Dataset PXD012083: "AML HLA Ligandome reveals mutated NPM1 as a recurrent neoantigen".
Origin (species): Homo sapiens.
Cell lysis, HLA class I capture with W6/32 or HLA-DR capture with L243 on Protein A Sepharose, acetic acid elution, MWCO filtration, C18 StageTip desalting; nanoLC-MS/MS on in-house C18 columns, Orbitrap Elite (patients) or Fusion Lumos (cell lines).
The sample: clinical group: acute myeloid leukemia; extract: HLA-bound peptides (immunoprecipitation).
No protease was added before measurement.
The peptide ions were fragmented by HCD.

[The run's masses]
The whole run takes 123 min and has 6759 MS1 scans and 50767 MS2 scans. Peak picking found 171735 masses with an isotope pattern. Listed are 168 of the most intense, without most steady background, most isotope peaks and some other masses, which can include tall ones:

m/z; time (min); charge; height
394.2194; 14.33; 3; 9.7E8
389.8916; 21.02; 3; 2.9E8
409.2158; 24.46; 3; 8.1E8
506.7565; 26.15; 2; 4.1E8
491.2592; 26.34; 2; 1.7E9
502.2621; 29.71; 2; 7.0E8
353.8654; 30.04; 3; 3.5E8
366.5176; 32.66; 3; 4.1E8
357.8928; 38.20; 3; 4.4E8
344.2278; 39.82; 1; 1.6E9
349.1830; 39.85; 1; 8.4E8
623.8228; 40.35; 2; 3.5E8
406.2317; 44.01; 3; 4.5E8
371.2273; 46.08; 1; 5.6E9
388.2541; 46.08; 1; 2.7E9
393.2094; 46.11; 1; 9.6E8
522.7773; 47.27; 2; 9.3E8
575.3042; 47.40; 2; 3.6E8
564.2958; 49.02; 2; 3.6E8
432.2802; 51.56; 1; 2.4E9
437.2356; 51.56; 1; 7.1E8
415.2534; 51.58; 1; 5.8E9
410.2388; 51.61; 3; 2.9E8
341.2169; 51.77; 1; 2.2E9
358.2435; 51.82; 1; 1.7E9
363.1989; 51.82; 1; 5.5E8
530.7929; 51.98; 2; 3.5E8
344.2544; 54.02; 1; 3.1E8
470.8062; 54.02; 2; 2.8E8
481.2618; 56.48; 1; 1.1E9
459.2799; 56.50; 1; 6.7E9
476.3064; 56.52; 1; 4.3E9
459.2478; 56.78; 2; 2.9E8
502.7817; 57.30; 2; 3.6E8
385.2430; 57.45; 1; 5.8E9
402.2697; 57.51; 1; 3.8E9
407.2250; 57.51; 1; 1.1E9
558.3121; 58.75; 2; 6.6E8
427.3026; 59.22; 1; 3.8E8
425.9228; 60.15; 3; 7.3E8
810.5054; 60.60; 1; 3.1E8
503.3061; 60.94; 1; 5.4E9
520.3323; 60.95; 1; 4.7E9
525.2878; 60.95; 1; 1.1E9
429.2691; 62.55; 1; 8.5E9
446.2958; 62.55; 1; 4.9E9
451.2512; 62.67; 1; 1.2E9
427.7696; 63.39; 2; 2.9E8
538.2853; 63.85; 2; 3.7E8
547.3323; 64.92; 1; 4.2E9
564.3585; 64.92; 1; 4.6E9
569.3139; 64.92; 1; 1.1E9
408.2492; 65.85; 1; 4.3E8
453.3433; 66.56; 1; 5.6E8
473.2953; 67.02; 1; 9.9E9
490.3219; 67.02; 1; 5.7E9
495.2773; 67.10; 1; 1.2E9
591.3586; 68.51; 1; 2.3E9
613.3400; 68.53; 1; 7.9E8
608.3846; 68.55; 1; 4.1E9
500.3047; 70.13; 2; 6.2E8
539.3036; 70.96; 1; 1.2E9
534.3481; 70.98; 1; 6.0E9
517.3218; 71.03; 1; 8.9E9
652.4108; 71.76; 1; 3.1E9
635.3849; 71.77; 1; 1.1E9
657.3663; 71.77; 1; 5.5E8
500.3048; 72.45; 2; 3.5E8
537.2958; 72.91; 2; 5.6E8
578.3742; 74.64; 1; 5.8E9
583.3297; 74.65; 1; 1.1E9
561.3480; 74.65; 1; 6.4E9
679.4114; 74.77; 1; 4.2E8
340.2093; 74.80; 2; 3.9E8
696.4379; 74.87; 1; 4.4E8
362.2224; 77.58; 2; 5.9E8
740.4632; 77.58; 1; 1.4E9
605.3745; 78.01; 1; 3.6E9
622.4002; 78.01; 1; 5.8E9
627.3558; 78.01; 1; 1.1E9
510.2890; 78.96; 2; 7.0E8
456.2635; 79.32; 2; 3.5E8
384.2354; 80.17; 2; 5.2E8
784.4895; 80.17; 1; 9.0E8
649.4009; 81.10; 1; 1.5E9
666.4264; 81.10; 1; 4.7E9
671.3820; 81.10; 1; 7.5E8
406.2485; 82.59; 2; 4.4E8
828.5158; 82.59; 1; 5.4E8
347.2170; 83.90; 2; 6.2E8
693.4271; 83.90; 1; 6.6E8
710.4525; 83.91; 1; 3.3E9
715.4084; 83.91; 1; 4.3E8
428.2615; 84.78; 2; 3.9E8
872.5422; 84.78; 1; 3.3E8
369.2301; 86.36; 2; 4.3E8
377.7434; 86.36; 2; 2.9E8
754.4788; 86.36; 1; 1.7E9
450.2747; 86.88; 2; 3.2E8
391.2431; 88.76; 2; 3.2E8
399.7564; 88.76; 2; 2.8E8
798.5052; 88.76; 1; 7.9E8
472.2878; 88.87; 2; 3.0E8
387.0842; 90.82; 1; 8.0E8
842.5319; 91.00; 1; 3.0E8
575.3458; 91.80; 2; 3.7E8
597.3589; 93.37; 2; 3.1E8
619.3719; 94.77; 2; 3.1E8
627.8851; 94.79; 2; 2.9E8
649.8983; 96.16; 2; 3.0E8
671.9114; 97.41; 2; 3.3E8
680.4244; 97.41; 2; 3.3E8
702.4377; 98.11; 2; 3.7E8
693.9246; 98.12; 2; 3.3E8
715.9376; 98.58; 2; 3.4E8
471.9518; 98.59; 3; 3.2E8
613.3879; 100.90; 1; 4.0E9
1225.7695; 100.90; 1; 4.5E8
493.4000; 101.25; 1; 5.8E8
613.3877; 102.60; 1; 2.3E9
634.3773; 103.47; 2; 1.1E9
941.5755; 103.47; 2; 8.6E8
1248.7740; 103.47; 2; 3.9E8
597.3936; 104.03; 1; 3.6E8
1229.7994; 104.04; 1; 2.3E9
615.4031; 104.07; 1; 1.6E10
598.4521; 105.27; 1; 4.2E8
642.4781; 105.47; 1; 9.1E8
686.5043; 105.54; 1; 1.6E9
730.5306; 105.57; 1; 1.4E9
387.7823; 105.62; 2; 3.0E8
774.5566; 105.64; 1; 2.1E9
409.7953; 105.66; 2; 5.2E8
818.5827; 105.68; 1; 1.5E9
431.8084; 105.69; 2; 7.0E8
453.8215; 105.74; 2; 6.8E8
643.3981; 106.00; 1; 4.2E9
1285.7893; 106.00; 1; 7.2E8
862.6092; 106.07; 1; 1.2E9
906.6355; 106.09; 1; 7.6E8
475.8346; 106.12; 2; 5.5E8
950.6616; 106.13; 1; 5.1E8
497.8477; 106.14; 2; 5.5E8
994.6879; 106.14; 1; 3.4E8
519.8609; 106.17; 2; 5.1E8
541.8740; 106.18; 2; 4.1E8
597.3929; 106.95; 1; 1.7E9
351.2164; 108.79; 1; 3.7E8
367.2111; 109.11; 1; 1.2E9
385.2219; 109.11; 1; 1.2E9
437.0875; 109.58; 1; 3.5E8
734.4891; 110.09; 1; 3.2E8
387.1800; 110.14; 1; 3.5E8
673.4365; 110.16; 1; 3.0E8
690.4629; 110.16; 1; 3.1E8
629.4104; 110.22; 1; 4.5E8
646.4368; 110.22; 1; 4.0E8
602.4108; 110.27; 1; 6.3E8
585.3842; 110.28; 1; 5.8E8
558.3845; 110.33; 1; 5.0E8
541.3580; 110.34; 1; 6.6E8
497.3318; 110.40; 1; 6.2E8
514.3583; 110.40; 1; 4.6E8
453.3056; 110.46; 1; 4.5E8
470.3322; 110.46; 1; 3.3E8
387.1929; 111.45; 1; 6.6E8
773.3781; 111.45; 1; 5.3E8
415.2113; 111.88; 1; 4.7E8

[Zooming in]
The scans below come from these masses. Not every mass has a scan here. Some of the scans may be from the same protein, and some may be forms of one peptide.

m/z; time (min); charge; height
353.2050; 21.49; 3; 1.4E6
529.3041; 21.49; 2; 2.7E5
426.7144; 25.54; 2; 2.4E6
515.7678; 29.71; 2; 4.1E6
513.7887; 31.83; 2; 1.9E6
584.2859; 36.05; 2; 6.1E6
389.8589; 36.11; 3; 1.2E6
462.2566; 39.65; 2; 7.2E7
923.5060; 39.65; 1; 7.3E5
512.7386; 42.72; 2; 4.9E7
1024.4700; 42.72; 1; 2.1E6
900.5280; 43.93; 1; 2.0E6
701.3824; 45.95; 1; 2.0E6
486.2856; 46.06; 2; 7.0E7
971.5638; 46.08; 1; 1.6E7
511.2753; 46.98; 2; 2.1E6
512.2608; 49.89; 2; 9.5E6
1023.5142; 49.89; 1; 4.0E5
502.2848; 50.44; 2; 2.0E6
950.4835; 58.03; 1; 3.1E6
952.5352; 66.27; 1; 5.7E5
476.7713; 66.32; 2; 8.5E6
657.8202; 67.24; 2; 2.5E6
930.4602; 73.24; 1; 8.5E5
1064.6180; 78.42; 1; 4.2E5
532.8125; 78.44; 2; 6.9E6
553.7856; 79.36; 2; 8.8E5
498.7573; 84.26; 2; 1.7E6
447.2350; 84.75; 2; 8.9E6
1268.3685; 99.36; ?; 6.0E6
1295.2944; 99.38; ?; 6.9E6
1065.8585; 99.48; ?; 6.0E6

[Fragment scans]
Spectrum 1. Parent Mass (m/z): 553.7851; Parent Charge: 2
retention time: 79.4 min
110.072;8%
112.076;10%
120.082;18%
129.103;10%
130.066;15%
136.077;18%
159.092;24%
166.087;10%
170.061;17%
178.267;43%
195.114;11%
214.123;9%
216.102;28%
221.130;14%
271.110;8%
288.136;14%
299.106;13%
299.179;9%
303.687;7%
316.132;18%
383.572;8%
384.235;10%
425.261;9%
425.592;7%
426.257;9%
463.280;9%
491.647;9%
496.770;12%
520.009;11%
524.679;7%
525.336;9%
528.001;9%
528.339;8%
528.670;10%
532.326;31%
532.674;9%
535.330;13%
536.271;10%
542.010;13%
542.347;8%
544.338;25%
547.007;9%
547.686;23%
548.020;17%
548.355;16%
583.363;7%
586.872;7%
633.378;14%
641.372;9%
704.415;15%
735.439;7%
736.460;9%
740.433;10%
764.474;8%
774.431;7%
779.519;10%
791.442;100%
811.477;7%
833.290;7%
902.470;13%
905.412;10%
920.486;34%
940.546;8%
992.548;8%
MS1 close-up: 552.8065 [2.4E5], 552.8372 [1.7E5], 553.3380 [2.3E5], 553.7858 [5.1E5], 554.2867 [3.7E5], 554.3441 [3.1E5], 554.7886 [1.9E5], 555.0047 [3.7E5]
Interpretation: WESATPLRF (prob. 0.99)
Peaks accounted for:
166.087: y1
532.326: y4
633.378: y5
704.415: y6
791.442: y7
920.486: y8
316.132: b2
902.470: y8-H2O
288.136: a2
120.082: imm F
159.092: imm W

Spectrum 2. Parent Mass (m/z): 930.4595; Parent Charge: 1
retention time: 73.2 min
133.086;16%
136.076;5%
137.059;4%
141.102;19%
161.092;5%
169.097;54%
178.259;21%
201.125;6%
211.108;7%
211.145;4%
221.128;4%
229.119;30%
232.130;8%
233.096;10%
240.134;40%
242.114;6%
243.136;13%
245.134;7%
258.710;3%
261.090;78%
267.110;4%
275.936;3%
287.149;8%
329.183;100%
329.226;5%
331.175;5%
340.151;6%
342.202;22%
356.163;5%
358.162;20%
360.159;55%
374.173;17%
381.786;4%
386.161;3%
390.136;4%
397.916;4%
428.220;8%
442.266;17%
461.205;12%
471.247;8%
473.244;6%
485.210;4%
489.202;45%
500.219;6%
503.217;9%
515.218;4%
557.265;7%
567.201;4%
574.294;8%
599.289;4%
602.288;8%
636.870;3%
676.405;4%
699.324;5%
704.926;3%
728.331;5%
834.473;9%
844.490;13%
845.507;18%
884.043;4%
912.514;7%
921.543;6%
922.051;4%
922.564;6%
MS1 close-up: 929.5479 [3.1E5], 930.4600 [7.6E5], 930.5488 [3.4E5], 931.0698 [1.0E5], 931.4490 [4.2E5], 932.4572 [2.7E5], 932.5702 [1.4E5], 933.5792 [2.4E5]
Interpretation: MEVELPAAA (prob. 0.99)
Peaks accounted for:
161.092: y2
232.130: y3
329.183: y4
442.266: y5
261.090: b2
360.159: b3
489.202: b4
602.288: b5
233.096: a2
461.205: a4
574.294: a5
240.134: int(PAA)
340.151: int(EVE-H2O)
342.202: int(VEL)
358.162: int(EVE)
471.247: int(EVEL)

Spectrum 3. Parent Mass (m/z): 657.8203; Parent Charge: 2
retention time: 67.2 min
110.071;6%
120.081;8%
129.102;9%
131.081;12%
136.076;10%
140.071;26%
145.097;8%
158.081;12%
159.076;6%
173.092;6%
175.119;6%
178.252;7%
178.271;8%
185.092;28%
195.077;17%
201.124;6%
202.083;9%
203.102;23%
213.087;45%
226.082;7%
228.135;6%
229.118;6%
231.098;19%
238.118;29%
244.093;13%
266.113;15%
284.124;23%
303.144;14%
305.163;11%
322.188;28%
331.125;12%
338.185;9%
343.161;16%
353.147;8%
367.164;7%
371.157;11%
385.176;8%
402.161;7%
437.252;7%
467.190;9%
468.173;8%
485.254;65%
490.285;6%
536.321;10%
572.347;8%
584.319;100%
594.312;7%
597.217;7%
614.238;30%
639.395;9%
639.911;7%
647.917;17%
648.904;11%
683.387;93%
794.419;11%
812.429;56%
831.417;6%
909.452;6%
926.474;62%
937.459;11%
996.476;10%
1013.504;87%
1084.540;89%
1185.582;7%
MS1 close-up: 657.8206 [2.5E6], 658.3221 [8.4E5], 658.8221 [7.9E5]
Interpretation: ETASNEVVYRF (prob. 0.99)
Peaks accounted for:
322.188: y2
485.254: y3
584.319: y4
683.387: y5
812.429: y6
926.474: y7
1013.504: y8
1084.540: y9
1185.582: y10
231.098: b2
305.163: y2-NH3
794.419: y6-H2O
909.452: y7-NH3
996.476: y8-NH3
213.087: b2-H2O
284.124: b3-H2O
371.157: b4-H2O
614.238: b6-H2O
203.102: a2
131.081: int(AS-CO)
145.097: int(TA-CO)
159.076: int(AS)
173.092: int(TA)
201.124: int(EV-CO)
202.083: int(SN)
226.082: int(NE-H2O)
229.118: int(EV)
244.093: int(NE)
331.125: int(SNE)
343.161: int(NEV)
402.161: int(ASNE)
120.081: imm F
136.076: imm Y

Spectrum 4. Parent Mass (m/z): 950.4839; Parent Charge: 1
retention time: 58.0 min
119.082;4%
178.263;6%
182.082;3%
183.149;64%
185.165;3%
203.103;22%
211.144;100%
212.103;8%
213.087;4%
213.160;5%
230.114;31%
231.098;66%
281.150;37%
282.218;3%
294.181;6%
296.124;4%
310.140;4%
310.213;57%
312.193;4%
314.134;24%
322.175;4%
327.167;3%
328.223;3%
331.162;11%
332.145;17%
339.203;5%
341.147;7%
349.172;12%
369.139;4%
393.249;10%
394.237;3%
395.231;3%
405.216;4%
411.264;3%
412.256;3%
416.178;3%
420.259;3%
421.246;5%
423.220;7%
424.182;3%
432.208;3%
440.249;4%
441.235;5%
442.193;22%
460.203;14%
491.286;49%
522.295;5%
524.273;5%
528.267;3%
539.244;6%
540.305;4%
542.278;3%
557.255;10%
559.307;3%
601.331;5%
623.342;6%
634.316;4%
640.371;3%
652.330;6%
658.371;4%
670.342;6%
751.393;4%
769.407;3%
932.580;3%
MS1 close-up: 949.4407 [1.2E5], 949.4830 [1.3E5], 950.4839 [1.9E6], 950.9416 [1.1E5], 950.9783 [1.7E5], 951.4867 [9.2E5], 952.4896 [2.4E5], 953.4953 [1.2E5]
Interpretation: TETQPIVY (prob. 0.99)
Peaks accounted for:
182.082: y1
281.150: y2
394.237: y3
491.286: y4
231.098: b2
332.145: b3
460.203: b4
557.255: b5
670.342: b6
769.407: b7
442.193: b4-H2O
539.244: b5-H2O
652.330: b6-H2O
751.393: b7-H2O
203.103: a2
432.208: a4
310.213: int(PIV)
327.167: int(TQP)
339.203: int(QPI)
440.249: int(TQPI)

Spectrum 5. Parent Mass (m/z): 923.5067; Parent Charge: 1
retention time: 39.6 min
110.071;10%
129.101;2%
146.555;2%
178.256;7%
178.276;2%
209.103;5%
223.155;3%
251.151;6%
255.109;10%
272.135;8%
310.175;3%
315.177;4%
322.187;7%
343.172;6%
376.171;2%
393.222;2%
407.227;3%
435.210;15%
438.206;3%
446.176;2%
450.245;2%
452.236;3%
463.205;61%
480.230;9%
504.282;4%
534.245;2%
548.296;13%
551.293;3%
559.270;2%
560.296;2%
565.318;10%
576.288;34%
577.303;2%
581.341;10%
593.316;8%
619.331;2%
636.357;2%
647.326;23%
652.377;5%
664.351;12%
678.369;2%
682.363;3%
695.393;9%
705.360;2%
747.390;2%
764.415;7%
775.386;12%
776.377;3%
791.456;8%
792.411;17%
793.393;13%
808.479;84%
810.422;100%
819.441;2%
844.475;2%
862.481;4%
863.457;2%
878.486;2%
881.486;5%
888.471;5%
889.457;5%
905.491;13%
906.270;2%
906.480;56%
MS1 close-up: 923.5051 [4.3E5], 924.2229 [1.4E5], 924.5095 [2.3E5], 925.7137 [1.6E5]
Interpretation: DRAHIAQL (prob. 0.99)
Peaks accounted for:
581.341: y5
652.377: y6
808.479: y7
272.135: b2
343.172: b3
480.230: b4
593.316: b5
664.351: b6
792.411: b7
791.456: y7-NH3
463.205: b4-NH3
576.288: b5-NH3
647.326: b6-NH3
775.386: b7-NH3
315.177: a3
452.236: a4
565.318: a5
636.357: a6
764.415: a7
905.491: prec-H2O
906.480: prec-NH3
209.103: int(AH)
223.155: int(HI-CO)
251.151: int(HI)
322.187: int(AHI)
393.222: int(AHIA)
450.245: int(HIAQ)
110.071: imm H

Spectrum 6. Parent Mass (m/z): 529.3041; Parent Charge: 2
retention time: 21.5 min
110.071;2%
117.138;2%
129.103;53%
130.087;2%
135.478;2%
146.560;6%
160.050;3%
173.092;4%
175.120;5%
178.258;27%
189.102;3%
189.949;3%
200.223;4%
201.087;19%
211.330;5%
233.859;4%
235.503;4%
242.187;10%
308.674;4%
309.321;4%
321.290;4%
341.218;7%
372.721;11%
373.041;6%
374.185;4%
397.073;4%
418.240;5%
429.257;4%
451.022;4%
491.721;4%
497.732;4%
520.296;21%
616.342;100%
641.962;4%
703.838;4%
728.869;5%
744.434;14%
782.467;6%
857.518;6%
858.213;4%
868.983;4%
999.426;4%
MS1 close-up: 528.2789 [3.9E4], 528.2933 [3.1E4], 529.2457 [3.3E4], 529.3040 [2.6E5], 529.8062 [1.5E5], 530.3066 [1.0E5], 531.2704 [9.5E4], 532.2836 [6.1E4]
Interpretation: EALKPTAATR (prob. 0.99)
Peaks accounted for:
175.120: y1
418.240: y4
616.342: y6
308.674: y6^2
744.434: y7
372.721: y7^2
857.518: y8
201.087: b2
173.092: a2
520.296: prec-H2O^2
242.187: int(LK)

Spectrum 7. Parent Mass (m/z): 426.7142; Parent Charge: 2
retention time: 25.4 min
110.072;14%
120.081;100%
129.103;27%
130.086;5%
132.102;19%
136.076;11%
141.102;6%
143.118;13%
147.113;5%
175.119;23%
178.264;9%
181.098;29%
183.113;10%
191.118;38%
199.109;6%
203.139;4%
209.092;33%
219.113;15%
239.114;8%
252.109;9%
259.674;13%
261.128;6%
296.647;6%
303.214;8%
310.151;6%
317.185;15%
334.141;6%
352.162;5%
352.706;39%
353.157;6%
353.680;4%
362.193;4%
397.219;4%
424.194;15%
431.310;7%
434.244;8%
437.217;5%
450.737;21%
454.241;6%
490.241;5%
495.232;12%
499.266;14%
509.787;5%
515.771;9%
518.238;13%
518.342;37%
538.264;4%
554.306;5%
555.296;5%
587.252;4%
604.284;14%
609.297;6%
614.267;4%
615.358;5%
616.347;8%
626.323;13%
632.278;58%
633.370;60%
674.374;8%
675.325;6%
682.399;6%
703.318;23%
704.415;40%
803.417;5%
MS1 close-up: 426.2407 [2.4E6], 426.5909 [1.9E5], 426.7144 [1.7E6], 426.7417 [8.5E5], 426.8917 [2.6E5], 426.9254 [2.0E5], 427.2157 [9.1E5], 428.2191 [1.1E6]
Interpretation: EPATHNAL (prob. 0.99)
Peaks accounted for:
132.102: y1
203.139: y2
317.185: y3
454.241: y4
626.323: y6
362.193: y7^2
437.217: y4-NH3
219.113: y4-NH3^2
538.264: y5-NH3
609.297: y6-NH3
353.680: y7-NH3^2
209.092: b2-H2O
518.238: b5-H2O
632.278: b6-H2O
703.318: b7-H2O
352.162: b7-H2O^2
199.109: a2
310.151: int(ATH)
353.157: int(THN)
424.194: int(ATHN)
110.072: imm H

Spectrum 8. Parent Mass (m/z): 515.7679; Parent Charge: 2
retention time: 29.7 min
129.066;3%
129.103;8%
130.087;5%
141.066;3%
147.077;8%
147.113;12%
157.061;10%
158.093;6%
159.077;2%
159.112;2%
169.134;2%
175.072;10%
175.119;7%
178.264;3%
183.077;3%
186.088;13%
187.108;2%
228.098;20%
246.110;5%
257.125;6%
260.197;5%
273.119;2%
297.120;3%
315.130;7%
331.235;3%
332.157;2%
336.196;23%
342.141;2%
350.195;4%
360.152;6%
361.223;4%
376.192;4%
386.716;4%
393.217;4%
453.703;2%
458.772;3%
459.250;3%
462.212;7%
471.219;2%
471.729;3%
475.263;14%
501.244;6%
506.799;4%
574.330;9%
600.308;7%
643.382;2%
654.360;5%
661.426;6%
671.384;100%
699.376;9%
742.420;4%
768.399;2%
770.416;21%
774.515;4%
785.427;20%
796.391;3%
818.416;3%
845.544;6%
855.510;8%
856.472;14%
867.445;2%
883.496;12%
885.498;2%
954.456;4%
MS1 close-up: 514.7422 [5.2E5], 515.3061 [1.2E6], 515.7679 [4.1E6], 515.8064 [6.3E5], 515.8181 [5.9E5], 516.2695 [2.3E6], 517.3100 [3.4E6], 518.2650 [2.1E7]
Interpretation: SSANPVNSVR (prob. 0.99)
Peaks accounted for:
175.119: y1
361.223: y3
475.263: y4
574.330: y5
671.384: y6
336.196: y6^2
785.427: y7
393.217: y7^2
856.472: y8
175.072: b2
246.110: b3
360.152: b4
158.093: y1-NH3
654.360: y6-NH3
768.399: y7-NH3
157.061: b2-H2O
228.098: b3-H2O
342.141: b4-H2O
147.077: a2
332.157: a4
141.066: int(SA-H2O)
159.077: int(SA)
159.112: int(SV-CO)
186.088: int(AN)
187.108: int(SV)
273.119: int(SAN)

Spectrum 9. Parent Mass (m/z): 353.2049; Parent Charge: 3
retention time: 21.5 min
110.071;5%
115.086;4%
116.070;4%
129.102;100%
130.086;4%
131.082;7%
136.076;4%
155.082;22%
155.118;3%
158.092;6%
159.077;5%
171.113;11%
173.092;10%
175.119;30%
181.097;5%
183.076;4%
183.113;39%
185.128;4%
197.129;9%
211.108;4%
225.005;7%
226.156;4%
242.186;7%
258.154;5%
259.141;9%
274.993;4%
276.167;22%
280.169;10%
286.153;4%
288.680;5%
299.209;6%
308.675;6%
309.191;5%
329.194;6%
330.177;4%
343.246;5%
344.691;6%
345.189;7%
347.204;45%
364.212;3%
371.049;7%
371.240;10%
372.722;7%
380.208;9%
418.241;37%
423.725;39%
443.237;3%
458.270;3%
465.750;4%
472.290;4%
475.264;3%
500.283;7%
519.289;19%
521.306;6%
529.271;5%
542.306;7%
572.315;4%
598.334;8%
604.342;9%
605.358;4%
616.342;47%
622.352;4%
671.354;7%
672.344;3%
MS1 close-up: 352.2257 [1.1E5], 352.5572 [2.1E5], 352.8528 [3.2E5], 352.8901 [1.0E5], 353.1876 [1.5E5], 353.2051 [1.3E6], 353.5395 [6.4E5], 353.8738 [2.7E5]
Same neutral mass as scan 6, at another charge and at about the same time. The peaks in common include scan 6's y1, y4, y6, y6^2 and y7^2.
Interpretation: EALKPTAATR (prob. 0.99)
Peaks accounted for:
175.119: y1
276.167: y2
347.204: y3
418.241: y4
519.289: y5
616.342: y6
308.675: y6^2
372.722: y7^2
158.092: y1-NH3
258.154: y2-H2O
259.141: y2-NH3
329.194: y3-H2O
330.177: y3-NH3
598.334: y6-H2O
364.212: y7-NH3^2
183.076: b2-H2O
521.306: b5-H2O
622.352: b6-H2O
173.092: a2

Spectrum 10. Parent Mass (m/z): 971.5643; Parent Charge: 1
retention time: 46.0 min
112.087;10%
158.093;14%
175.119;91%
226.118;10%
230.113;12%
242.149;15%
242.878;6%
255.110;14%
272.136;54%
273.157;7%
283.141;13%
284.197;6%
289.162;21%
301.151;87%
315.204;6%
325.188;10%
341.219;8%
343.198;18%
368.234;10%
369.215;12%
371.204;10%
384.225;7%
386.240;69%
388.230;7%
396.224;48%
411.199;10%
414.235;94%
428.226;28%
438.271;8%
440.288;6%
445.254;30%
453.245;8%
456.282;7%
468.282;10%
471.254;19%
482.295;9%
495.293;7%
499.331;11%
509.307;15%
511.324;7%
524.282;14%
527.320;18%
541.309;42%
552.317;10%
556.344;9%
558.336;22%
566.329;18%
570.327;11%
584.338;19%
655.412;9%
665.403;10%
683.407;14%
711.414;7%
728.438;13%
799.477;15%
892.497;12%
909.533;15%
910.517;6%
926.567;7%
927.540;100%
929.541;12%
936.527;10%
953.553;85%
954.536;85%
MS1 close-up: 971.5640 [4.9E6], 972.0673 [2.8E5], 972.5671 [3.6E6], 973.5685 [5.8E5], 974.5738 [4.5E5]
Interpretation: ATAGIIGVNR (prob. 0.99)
Peaks accounted for:
175.119: y1
289.162: y2
388.230: y3
445.254: y4
558.336: y5
728.438: y7
799.477: y8
301.151: b4
414.235: b5
527.320: b6
584.338: b7
683.407: b8
541.309: y5-NH3
711.414: y7-NH3
396.224: b5-H2O
509.307: b6-H2O
566.329: b7-H2O
665.403: b8-H2O
273.157: a4
386.240: a5
556.344: a7
655.412: a8
953.553: prec-H2O
954.536: prec-NH3
230.113: int(TAG)
242.149: int(AGI)
284.197: int(GII)
341.219: int(GIIG)
343.198: int(TAGI)
384.225: int(IGVN)
112.087: imm R-NH3

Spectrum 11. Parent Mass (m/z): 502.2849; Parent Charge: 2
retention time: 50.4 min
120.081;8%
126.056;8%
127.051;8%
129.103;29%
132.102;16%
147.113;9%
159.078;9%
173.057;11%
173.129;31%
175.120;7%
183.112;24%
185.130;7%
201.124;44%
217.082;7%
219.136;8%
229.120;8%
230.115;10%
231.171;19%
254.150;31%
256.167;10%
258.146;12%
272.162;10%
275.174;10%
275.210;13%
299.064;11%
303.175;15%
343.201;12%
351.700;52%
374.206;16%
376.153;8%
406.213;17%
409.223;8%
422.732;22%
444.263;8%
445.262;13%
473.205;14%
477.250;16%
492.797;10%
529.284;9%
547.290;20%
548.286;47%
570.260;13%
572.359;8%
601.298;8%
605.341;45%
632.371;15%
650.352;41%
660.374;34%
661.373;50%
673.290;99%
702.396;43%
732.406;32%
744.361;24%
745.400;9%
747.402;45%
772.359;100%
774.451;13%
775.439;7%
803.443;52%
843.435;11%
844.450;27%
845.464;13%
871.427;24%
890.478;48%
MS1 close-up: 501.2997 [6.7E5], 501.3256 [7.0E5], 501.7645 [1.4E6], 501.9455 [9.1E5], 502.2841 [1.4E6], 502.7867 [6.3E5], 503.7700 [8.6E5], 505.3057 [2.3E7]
Interpretation: LSAAIAAMQK (prob. 0.99)
Peaks accounted for:
147.113: y1
275.174: y2
406.213: y3
477.250: y4
548.286: y5
661.373: y6
732.406: y7
803.443: y8
890.478: y9
201.124: b2
272.162: b3
343.201: b4
129.103: y1-H2O
258.146: y2-NH3
183.112: b2-H2O
254.150: b3-H2O
173.129: a2
230.115: int(SAA)
256.167: int(AAI)

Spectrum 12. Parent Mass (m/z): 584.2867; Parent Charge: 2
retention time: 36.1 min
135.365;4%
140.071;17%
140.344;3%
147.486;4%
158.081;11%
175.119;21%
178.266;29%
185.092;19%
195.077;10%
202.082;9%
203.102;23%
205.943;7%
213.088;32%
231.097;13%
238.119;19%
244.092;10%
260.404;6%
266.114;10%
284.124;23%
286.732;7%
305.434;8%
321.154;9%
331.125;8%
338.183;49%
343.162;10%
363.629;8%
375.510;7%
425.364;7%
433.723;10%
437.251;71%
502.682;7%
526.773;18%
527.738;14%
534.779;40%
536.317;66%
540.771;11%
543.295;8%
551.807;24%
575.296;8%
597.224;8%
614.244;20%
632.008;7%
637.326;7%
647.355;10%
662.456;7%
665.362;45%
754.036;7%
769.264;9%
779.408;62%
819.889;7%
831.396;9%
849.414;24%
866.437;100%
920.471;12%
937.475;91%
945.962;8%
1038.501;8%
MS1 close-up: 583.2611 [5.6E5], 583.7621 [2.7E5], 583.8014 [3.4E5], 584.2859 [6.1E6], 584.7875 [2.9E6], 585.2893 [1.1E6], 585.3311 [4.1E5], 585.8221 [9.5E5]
Compared with scan 3, the neutral mass is about 147.07 Da lighter. Shared peaks include scan 3's b2. Moved by the same mass: that scan's y2 to 175.119 (y1 here), y3 to 338.183 (y2 here), y4 to 437.251 (y3 here), y5 to 536.317 (y4 here), y6 to 665.362 (y5 here).
Interpretation: ETASNEVVYR (prob. 0.99)
Peaks accounted for:
175.119: y1
338.183: y2
437.251: y3
536.317: y4
665.362: y5
779.408: y6
866.437: y7
433.723: y7^2
937.475: y8
231.097: b2
321.154: y2-NH3
647.355: y5-H2O
849.414: y7-NH3
213.088: b2-H2O
284.124: b3-H2O
614.244: b6-H2O
203.102: a2
202.082: int(SN)
244.092: int(NE)
331.125: int(SNE)
343.162: int(NEV)

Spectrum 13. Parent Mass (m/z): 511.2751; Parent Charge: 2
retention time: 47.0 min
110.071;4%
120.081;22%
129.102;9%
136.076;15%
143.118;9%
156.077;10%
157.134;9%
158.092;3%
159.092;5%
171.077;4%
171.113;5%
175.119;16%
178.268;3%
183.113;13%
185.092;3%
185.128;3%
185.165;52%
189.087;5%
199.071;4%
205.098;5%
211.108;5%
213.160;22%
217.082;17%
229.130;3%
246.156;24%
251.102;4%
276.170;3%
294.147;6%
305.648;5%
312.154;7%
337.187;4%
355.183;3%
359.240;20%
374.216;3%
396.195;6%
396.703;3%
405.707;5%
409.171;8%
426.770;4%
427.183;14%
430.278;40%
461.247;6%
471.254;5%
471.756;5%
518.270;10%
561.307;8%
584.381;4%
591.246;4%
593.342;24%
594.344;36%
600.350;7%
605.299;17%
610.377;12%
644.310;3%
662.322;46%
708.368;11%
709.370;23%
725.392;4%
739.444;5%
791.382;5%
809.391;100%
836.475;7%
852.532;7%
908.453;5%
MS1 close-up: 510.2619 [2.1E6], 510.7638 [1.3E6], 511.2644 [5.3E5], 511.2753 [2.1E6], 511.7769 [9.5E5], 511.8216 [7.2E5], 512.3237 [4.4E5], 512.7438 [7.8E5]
Interpretation: LVFGSGSAAGR (prob. 0.98)
Peaks accounted for:
175.119: y1
374.216: y4
461.247: y5
518.270: y6
605.299: y7
662.322: y8
809.391: y9
908.453: y10
213.160: b2
561.307: b6
158.092: y1-NH3
294.147: y7-H2O^2
644.310: y8-H2O
791.382: y9-H2O
396.195: y9-H2O^2
185.165: a2
205.098: int(FG)
120.081: imm F

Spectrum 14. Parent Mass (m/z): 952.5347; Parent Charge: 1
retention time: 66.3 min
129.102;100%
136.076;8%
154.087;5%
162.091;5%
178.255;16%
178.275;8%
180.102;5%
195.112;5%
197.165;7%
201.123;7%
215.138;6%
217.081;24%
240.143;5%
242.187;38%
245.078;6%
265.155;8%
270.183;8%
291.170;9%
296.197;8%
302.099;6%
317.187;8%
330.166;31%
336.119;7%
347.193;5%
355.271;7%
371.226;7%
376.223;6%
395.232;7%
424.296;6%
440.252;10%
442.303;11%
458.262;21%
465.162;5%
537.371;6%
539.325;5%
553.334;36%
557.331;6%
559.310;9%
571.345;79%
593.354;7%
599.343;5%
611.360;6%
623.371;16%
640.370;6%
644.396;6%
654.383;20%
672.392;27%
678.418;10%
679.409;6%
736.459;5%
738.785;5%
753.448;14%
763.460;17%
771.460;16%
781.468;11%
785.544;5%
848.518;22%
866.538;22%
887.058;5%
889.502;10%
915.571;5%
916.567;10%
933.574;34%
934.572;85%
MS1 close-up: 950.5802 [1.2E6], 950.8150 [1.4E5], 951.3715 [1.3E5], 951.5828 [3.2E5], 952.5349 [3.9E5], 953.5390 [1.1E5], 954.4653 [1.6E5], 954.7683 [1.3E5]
Interpretation: TDIKITVY (prob. 0.99)
Peaks accounted for:
623.371: y5
736.459: y6
217.081: b2
330.166: b3
458.262: b4
571.345: b5
672.392: b6
771.460: b7
440.252: b4-H2O
553.334: b5-H2O
654.383: b6-H2O
753.448: b7-H2O
644.396: a6
355.271: int(IKI)
442.303: int(KITV)
136.076: imm Y

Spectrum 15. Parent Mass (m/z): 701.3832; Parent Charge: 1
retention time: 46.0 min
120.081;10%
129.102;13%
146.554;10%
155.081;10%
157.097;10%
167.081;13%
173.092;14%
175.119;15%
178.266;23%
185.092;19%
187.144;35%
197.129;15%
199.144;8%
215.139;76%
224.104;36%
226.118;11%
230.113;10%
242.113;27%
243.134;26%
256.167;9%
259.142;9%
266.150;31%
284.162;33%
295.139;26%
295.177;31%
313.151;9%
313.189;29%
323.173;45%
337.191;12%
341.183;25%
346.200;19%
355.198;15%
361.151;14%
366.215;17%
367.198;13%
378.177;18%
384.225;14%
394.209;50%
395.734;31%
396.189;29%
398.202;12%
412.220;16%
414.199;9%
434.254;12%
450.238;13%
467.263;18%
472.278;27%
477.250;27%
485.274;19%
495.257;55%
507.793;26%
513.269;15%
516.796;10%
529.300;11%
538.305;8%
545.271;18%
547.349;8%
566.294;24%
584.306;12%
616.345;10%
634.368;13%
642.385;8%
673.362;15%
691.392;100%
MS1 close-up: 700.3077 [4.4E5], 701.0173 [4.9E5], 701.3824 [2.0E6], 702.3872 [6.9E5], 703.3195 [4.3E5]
Interpretation: TAGPSVAV (prob. 0.90)
Peaks accounted for:
472.278: y5
529.300: y6
173.092: b2
230.113: b3
414.199: b5
513.269: b6
584.306: b7
396.189: b5-H2O
495.257: b6-H2O
566.294: b7-H2O
485.274: a6

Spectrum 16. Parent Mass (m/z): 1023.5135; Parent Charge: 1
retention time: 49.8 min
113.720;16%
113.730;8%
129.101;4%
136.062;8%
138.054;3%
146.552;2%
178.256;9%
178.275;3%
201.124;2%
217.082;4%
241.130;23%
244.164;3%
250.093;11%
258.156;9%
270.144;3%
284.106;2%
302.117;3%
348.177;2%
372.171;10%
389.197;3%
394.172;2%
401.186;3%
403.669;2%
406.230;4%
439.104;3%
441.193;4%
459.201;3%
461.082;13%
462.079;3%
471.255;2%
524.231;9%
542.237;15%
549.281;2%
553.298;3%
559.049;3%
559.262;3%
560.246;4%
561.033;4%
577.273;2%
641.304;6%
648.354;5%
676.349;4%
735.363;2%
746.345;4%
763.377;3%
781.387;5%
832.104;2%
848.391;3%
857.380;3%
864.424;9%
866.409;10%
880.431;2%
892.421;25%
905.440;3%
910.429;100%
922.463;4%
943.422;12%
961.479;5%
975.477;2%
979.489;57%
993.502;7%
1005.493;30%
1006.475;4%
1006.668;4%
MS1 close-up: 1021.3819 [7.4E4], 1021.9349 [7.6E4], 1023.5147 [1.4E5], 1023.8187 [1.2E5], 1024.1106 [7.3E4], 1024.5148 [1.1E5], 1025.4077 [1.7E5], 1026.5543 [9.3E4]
Interpretation: TRMSTVSEL (prob. 0.99)
Peaks accounted for:
348.177: y3
922.463: y8
258.156: b2
389.197: b3
577.273: b5
676.349: b6
763.377: b7
892.421: b8
905.440: y8-NH3
459.201: b4-NH3
559.262: b5-H2O
560.246: b5-NH3
746.345: b7-NH3
549.281: a5
648.354: a6
864.424: a8
1005.493: prec-H2O
1006.475: prec-NH3

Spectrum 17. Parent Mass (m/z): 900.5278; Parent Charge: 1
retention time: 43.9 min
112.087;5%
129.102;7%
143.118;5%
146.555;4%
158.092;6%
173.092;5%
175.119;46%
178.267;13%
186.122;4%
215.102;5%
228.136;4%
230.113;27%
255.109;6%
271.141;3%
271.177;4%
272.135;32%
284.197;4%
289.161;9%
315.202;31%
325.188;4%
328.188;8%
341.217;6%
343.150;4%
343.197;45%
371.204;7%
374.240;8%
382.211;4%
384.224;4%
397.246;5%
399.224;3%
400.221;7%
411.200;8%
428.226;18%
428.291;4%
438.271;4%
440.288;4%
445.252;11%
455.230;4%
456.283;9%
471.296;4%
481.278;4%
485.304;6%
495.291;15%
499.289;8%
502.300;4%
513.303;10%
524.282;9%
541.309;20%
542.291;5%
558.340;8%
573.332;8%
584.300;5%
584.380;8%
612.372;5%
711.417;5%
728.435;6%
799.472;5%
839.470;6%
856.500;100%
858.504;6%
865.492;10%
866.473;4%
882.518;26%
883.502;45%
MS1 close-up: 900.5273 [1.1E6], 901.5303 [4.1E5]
Relative to scan 10, the neutral mass is about 71.04 Da lighter. The peaks in common include scan 10's y1, y2, y4, y5, y7 and y8. Shifted by that mass: scan 10's b4 to 230.113 (b3 here), b5 to 343.197 (b4 here), b6 to 456.283 (b5 here), b7 to 513.303 (b6 here), b8 to 612.372 (b7 here).
Interpretation: TAGIIGVNR (prob. 0.99)
Peaks accounted for:
175.119: y1
289.161: y2
445.252: y4
558.340: y5
728.435: y7
799.472: y8
173.092: b2
230.113: b3
343.197: b4
456.283: b5
513.303: b6
612.372: b7
428.226: y4-NH3
541.309: y5-NH3
711.417: y7-NH3
325.188: b4-H2O
438.271: b5-H2O
495.291: b6-H2O
315.202: a4
584.380: a7
882.518: prec-H2O
883.502: prec-NH3
271.141: int(GVN)
284.197: int(GII)
341.217: int(GIIG)
384.224: int(IGVN)
112.087: imm R-NH3
Likely co-fragmented peptide: DVIAQGIGK/1 at m/z 900.52, with b2 215.102, b3 328.188, y4 374.240, b4 399.224, y5 502.300, y6 573.332, b6 584.300

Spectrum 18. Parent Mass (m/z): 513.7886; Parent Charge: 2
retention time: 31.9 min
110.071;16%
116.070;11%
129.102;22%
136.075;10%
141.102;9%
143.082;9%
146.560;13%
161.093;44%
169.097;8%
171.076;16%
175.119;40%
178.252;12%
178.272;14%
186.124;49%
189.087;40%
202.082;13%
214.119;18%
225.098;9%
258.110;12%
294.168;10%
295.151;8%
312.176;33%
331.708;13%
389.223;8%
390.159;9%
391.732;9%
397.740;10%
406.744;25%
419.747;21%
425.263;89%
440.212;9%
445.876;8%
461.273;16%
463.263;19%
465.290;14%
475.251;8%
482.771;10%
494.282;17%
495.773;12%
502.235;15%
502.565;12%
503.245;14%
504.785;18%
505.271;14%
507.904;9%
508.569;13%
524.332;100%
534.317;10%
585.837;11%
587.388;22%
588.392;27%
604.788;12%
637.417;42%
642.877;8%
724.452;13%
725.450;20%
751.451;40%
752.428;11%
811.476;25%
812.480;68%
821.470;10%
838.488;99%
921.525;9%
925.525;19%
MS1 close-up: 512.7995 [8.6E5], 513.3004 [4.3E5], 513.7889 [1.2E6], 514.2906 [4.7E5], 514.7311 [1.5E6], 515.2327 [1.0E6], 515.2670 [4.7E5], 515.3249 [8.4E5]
Interpretation: TSSNLVIHR (prob. 0.99)
Peaks accounted for:
175.119: y1
312.176: y2
425.263: y3
524.332: y4
637.417: y5
751.451: y6
838.488: y7
419.747: y7^2
925.525: y8
463.263: y8^2
189.087: b2
390.159: b4
503.245: b5
294.168: y2-H2O
295.151: y2-NH3
821.470: y7-NH3
171.076: b2-H2O
258.110: b3-H2O
161.093: a2
475.251: a5
504.785: prec-H2O^2
505.271: prec-NH3^2
202.082: int(SN)
110.071: imm H

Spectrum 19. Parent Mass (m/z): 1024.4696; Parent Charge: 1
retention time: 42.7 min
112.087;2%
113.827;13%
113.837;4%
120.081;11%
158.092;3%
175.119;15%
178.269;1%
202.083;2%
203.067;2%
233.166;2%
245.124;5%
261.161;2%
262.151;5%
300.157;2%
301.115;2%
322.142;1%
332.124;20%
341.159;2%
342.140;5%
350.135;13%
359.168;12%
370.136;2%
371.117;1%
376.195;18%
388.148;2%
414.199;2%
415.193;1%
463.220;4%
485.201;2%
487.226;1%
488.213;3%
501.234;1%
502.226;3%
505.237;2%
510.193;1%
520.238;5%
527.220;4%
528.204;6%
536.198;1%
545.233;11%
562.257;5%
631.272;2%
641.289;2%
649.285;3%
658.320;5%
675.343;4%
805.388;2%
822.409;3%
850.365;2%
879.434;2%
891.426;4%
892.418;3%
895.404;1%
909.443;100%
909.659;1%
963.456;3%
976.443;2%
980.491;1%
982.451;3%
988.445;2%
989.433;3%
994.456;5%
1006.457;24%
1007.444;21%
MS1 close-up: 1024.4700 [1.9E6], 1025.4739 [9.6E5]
Interpretation: DSFIGENSR (prob. 0.99)
Peaks accounted for:
175.119: y1
262.151: y2
376.195: y3
505.237: y4
562.257: y5
675.343: y6
822.409: y7
909.443: y8
203.067: b2
350.135: b3
463.220: b4
520.238: b5
649.285: b6
850.365: b8
487.226: y4-H2O
488.213: y4-NH3
545.233: y5-NH3
658.320: y6-NH3
805.388: y7-NH3
891.426: y8-H2O
892.418: y8-NH3
502.226: b5-H2O
631.272: b6-H2O
322.142: a3
1006.457: prec-H2O
1007.444: prec-NH3
202.083: int(NS)
233.166: int(FI-CO)
261.161: int(FI)
300.157: int(IGE)
301.115: int(GEN)
388.148: int(GENS)
414.199: int(IGEN)
112.087: imm R-NH3
120.081: imm F

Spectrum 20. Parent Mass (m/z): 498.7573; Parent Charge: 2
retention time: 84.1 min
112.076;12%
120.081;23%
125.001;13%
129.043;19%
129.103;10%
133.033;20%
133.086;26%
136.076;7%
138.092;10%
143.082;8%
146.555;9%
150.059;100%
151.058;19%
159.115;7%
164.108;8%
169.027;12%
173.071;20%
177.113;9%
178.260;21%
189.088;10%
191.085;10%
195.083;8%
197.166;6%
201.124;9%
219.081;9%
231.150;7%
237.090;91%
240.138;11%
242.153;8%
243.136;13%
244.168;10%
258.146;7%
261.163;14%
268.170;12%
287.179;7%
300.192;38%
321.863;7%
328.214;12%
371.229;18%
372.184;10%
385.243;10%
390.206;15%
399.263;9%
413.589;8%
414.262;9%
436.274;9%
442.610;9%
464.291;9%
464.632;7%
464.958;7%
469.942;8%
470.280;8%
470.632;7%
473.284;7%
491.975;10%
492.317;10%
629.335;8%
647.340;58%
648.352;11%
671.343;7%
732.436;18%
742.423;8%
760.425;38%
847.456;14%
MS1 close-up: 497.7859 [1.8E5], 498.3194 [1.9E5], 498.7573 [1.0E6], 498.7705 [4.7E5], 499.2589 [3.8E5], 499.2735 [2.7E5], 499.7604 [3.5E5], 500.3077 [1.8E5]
Interpretation: KELEFLSM (prob. 0.99)
Peaks accounted for:
150.059: y1
237.090: y2
258.146: b2
371.229: b3
647.340: b5
760.425: b6
847.456: b7
219.081: y2-H2O
629.335: b5-H2O
120.081: imm F

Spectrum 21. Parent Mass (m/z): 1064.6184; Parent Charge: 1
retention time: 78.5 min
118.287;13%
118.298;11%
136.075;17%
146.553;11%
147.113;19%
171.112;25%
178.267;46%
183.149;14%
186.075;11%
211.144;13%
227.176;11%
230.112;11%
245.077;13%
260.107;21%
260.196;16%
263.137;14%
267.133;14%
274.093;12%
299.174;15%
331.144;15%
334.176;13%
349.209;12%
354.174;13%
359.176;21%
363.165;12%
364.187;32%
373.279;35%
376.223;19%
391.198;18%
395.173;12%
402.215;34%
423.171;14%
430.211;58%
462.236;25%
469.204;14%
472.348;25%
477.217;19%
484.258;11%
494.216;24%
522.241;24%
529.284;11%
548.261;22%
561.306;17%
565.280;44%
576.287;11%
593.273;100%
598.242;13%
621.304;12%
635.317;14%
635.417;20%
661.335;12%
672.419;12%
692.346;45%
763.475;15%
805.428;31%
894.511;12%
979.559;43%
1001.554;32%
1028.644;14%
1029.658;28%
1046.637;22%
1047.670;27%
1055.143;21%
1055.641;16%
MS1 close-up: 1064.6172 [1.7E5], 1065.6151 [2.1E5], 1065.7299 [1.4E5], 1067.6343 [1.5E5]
Interpretation: AVMGAYVLLK (prob. 0.99)
Peaks accounted for:
147.113: y1
260.196: y2
373.279: y3
472.348: y4
635.417: y5
763.475: y7
894.511: y8
171.112: b2
359.176: b4
430.211: b5
593.273: b6
692.346: b7
805.428: b8
402.215: a5
565.280: a6
260.107: int(MGA)
334.176: int(AYV)
376.223: int(YVL)
391.198: int(GAYV)
423.171: int(MGAY)
136.075: imm Y

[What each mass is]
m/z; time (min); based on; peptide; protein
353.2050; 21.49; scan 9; EALKPTAATR; LENG9
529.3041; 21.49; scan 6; EALKPTAATR; LENG9
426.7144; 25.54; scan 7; EPATHNAL; CLTC (or a close relative)
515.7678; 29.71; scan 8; SSANPVNSVR; KIF2C
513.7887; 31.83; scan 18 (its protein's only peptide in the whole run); TSSNLVIHR; ZNF692 (rests on one peptide)
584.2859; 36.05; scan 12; ETASNEVVYR; KIF2C
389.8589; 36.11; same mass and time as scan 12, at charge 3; ETASNEVVYR; KIF2C
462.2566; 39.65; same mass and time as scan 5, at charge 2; DRAHIAQL; CLTC (or a close relative)
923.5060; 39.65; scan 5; DRAHIAQL; CLTC (or a close relative)
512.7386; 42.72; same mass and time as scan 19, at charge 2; DSFIGENSR; KIF2C (or a close relative)
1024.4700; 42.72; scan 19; DSFIGENSR; KIF2C (or a close relative)
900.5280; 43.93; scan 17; TAGIIGVNR; CLTC
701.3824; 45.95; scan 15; TAGPSVAV; CLTC
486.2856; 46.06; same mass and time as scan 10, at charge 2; ATAGIIGVNR; CLTC
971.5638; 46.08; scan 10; ATAGIIGVNR; CLTC
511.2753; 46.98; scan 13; LVFGSGSAAGR; LENG9
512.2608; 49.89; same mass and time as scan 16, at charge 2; TRMSTVSEL; KIF2C
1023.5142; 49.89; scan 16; TRMSTVSEL; KIF2C
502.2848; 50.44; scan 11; LSAAIAAMQK; MMP14
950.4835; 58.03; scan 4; TETQPIVY; CLTC
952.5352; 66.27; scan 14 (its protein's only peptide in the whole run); TDIKITVY; OARD1 (rests on one peptide)
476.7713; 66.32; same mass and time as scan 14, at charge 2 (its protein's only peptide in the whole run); TDIKITVY; OARD1 (rests on one peptide)
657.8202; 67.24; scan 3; ETASNEVVYRF; KIF2C
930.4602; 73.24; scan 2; MEVELPAAA; KIF2C
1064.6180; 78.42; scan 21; AVMGAYVLLK; SEC11C
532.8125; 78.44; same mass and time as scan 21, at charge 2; AVMGAYVLLK; SEC11C
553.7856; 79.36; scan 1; WESATPLRF; MMP14
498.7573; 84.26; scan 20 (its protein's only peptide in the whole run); KELEFLSM; ANP32E (rests on one peptide)
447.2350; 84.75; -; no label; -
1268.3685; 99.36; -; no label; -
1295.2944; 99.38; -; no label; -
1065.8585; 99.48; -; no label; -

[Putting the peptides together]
- Scans 1 and 11: 2 peptides of Matrix metalloproteinase-14 (MMP14, P50281). These scans cover residues 61-70 and 151-159 of its 582 residues.
- Scans 2, 3, 8, 12, 16 and 19: 6 peptides of Kinesin-like protein KIF2C (KIF2C, Q99661). These scans cover residues 112-120, 129-137, 180-189, 317-327 and 550-558 of its 725 residues. 1 of the peptides could also come from a close relative.
- Scans 4, 5, 7, 10, 15 and 17: 6 peptides of Clathrin heavy chain 1 (CLTC, Q00610). These scans cover residues 311-320, 609-616, 872-879, 1627-1634 and 1642-1649 of its 1675 residues. 2 of the peptides could also come from a close relative.
- Scans 6, 9 and 13: 2 peptides of Leukocyte receptor cluster member 9 (LENG9, Q96B70). These scans cover residues 166-176 and 262-271 of its 501 residues.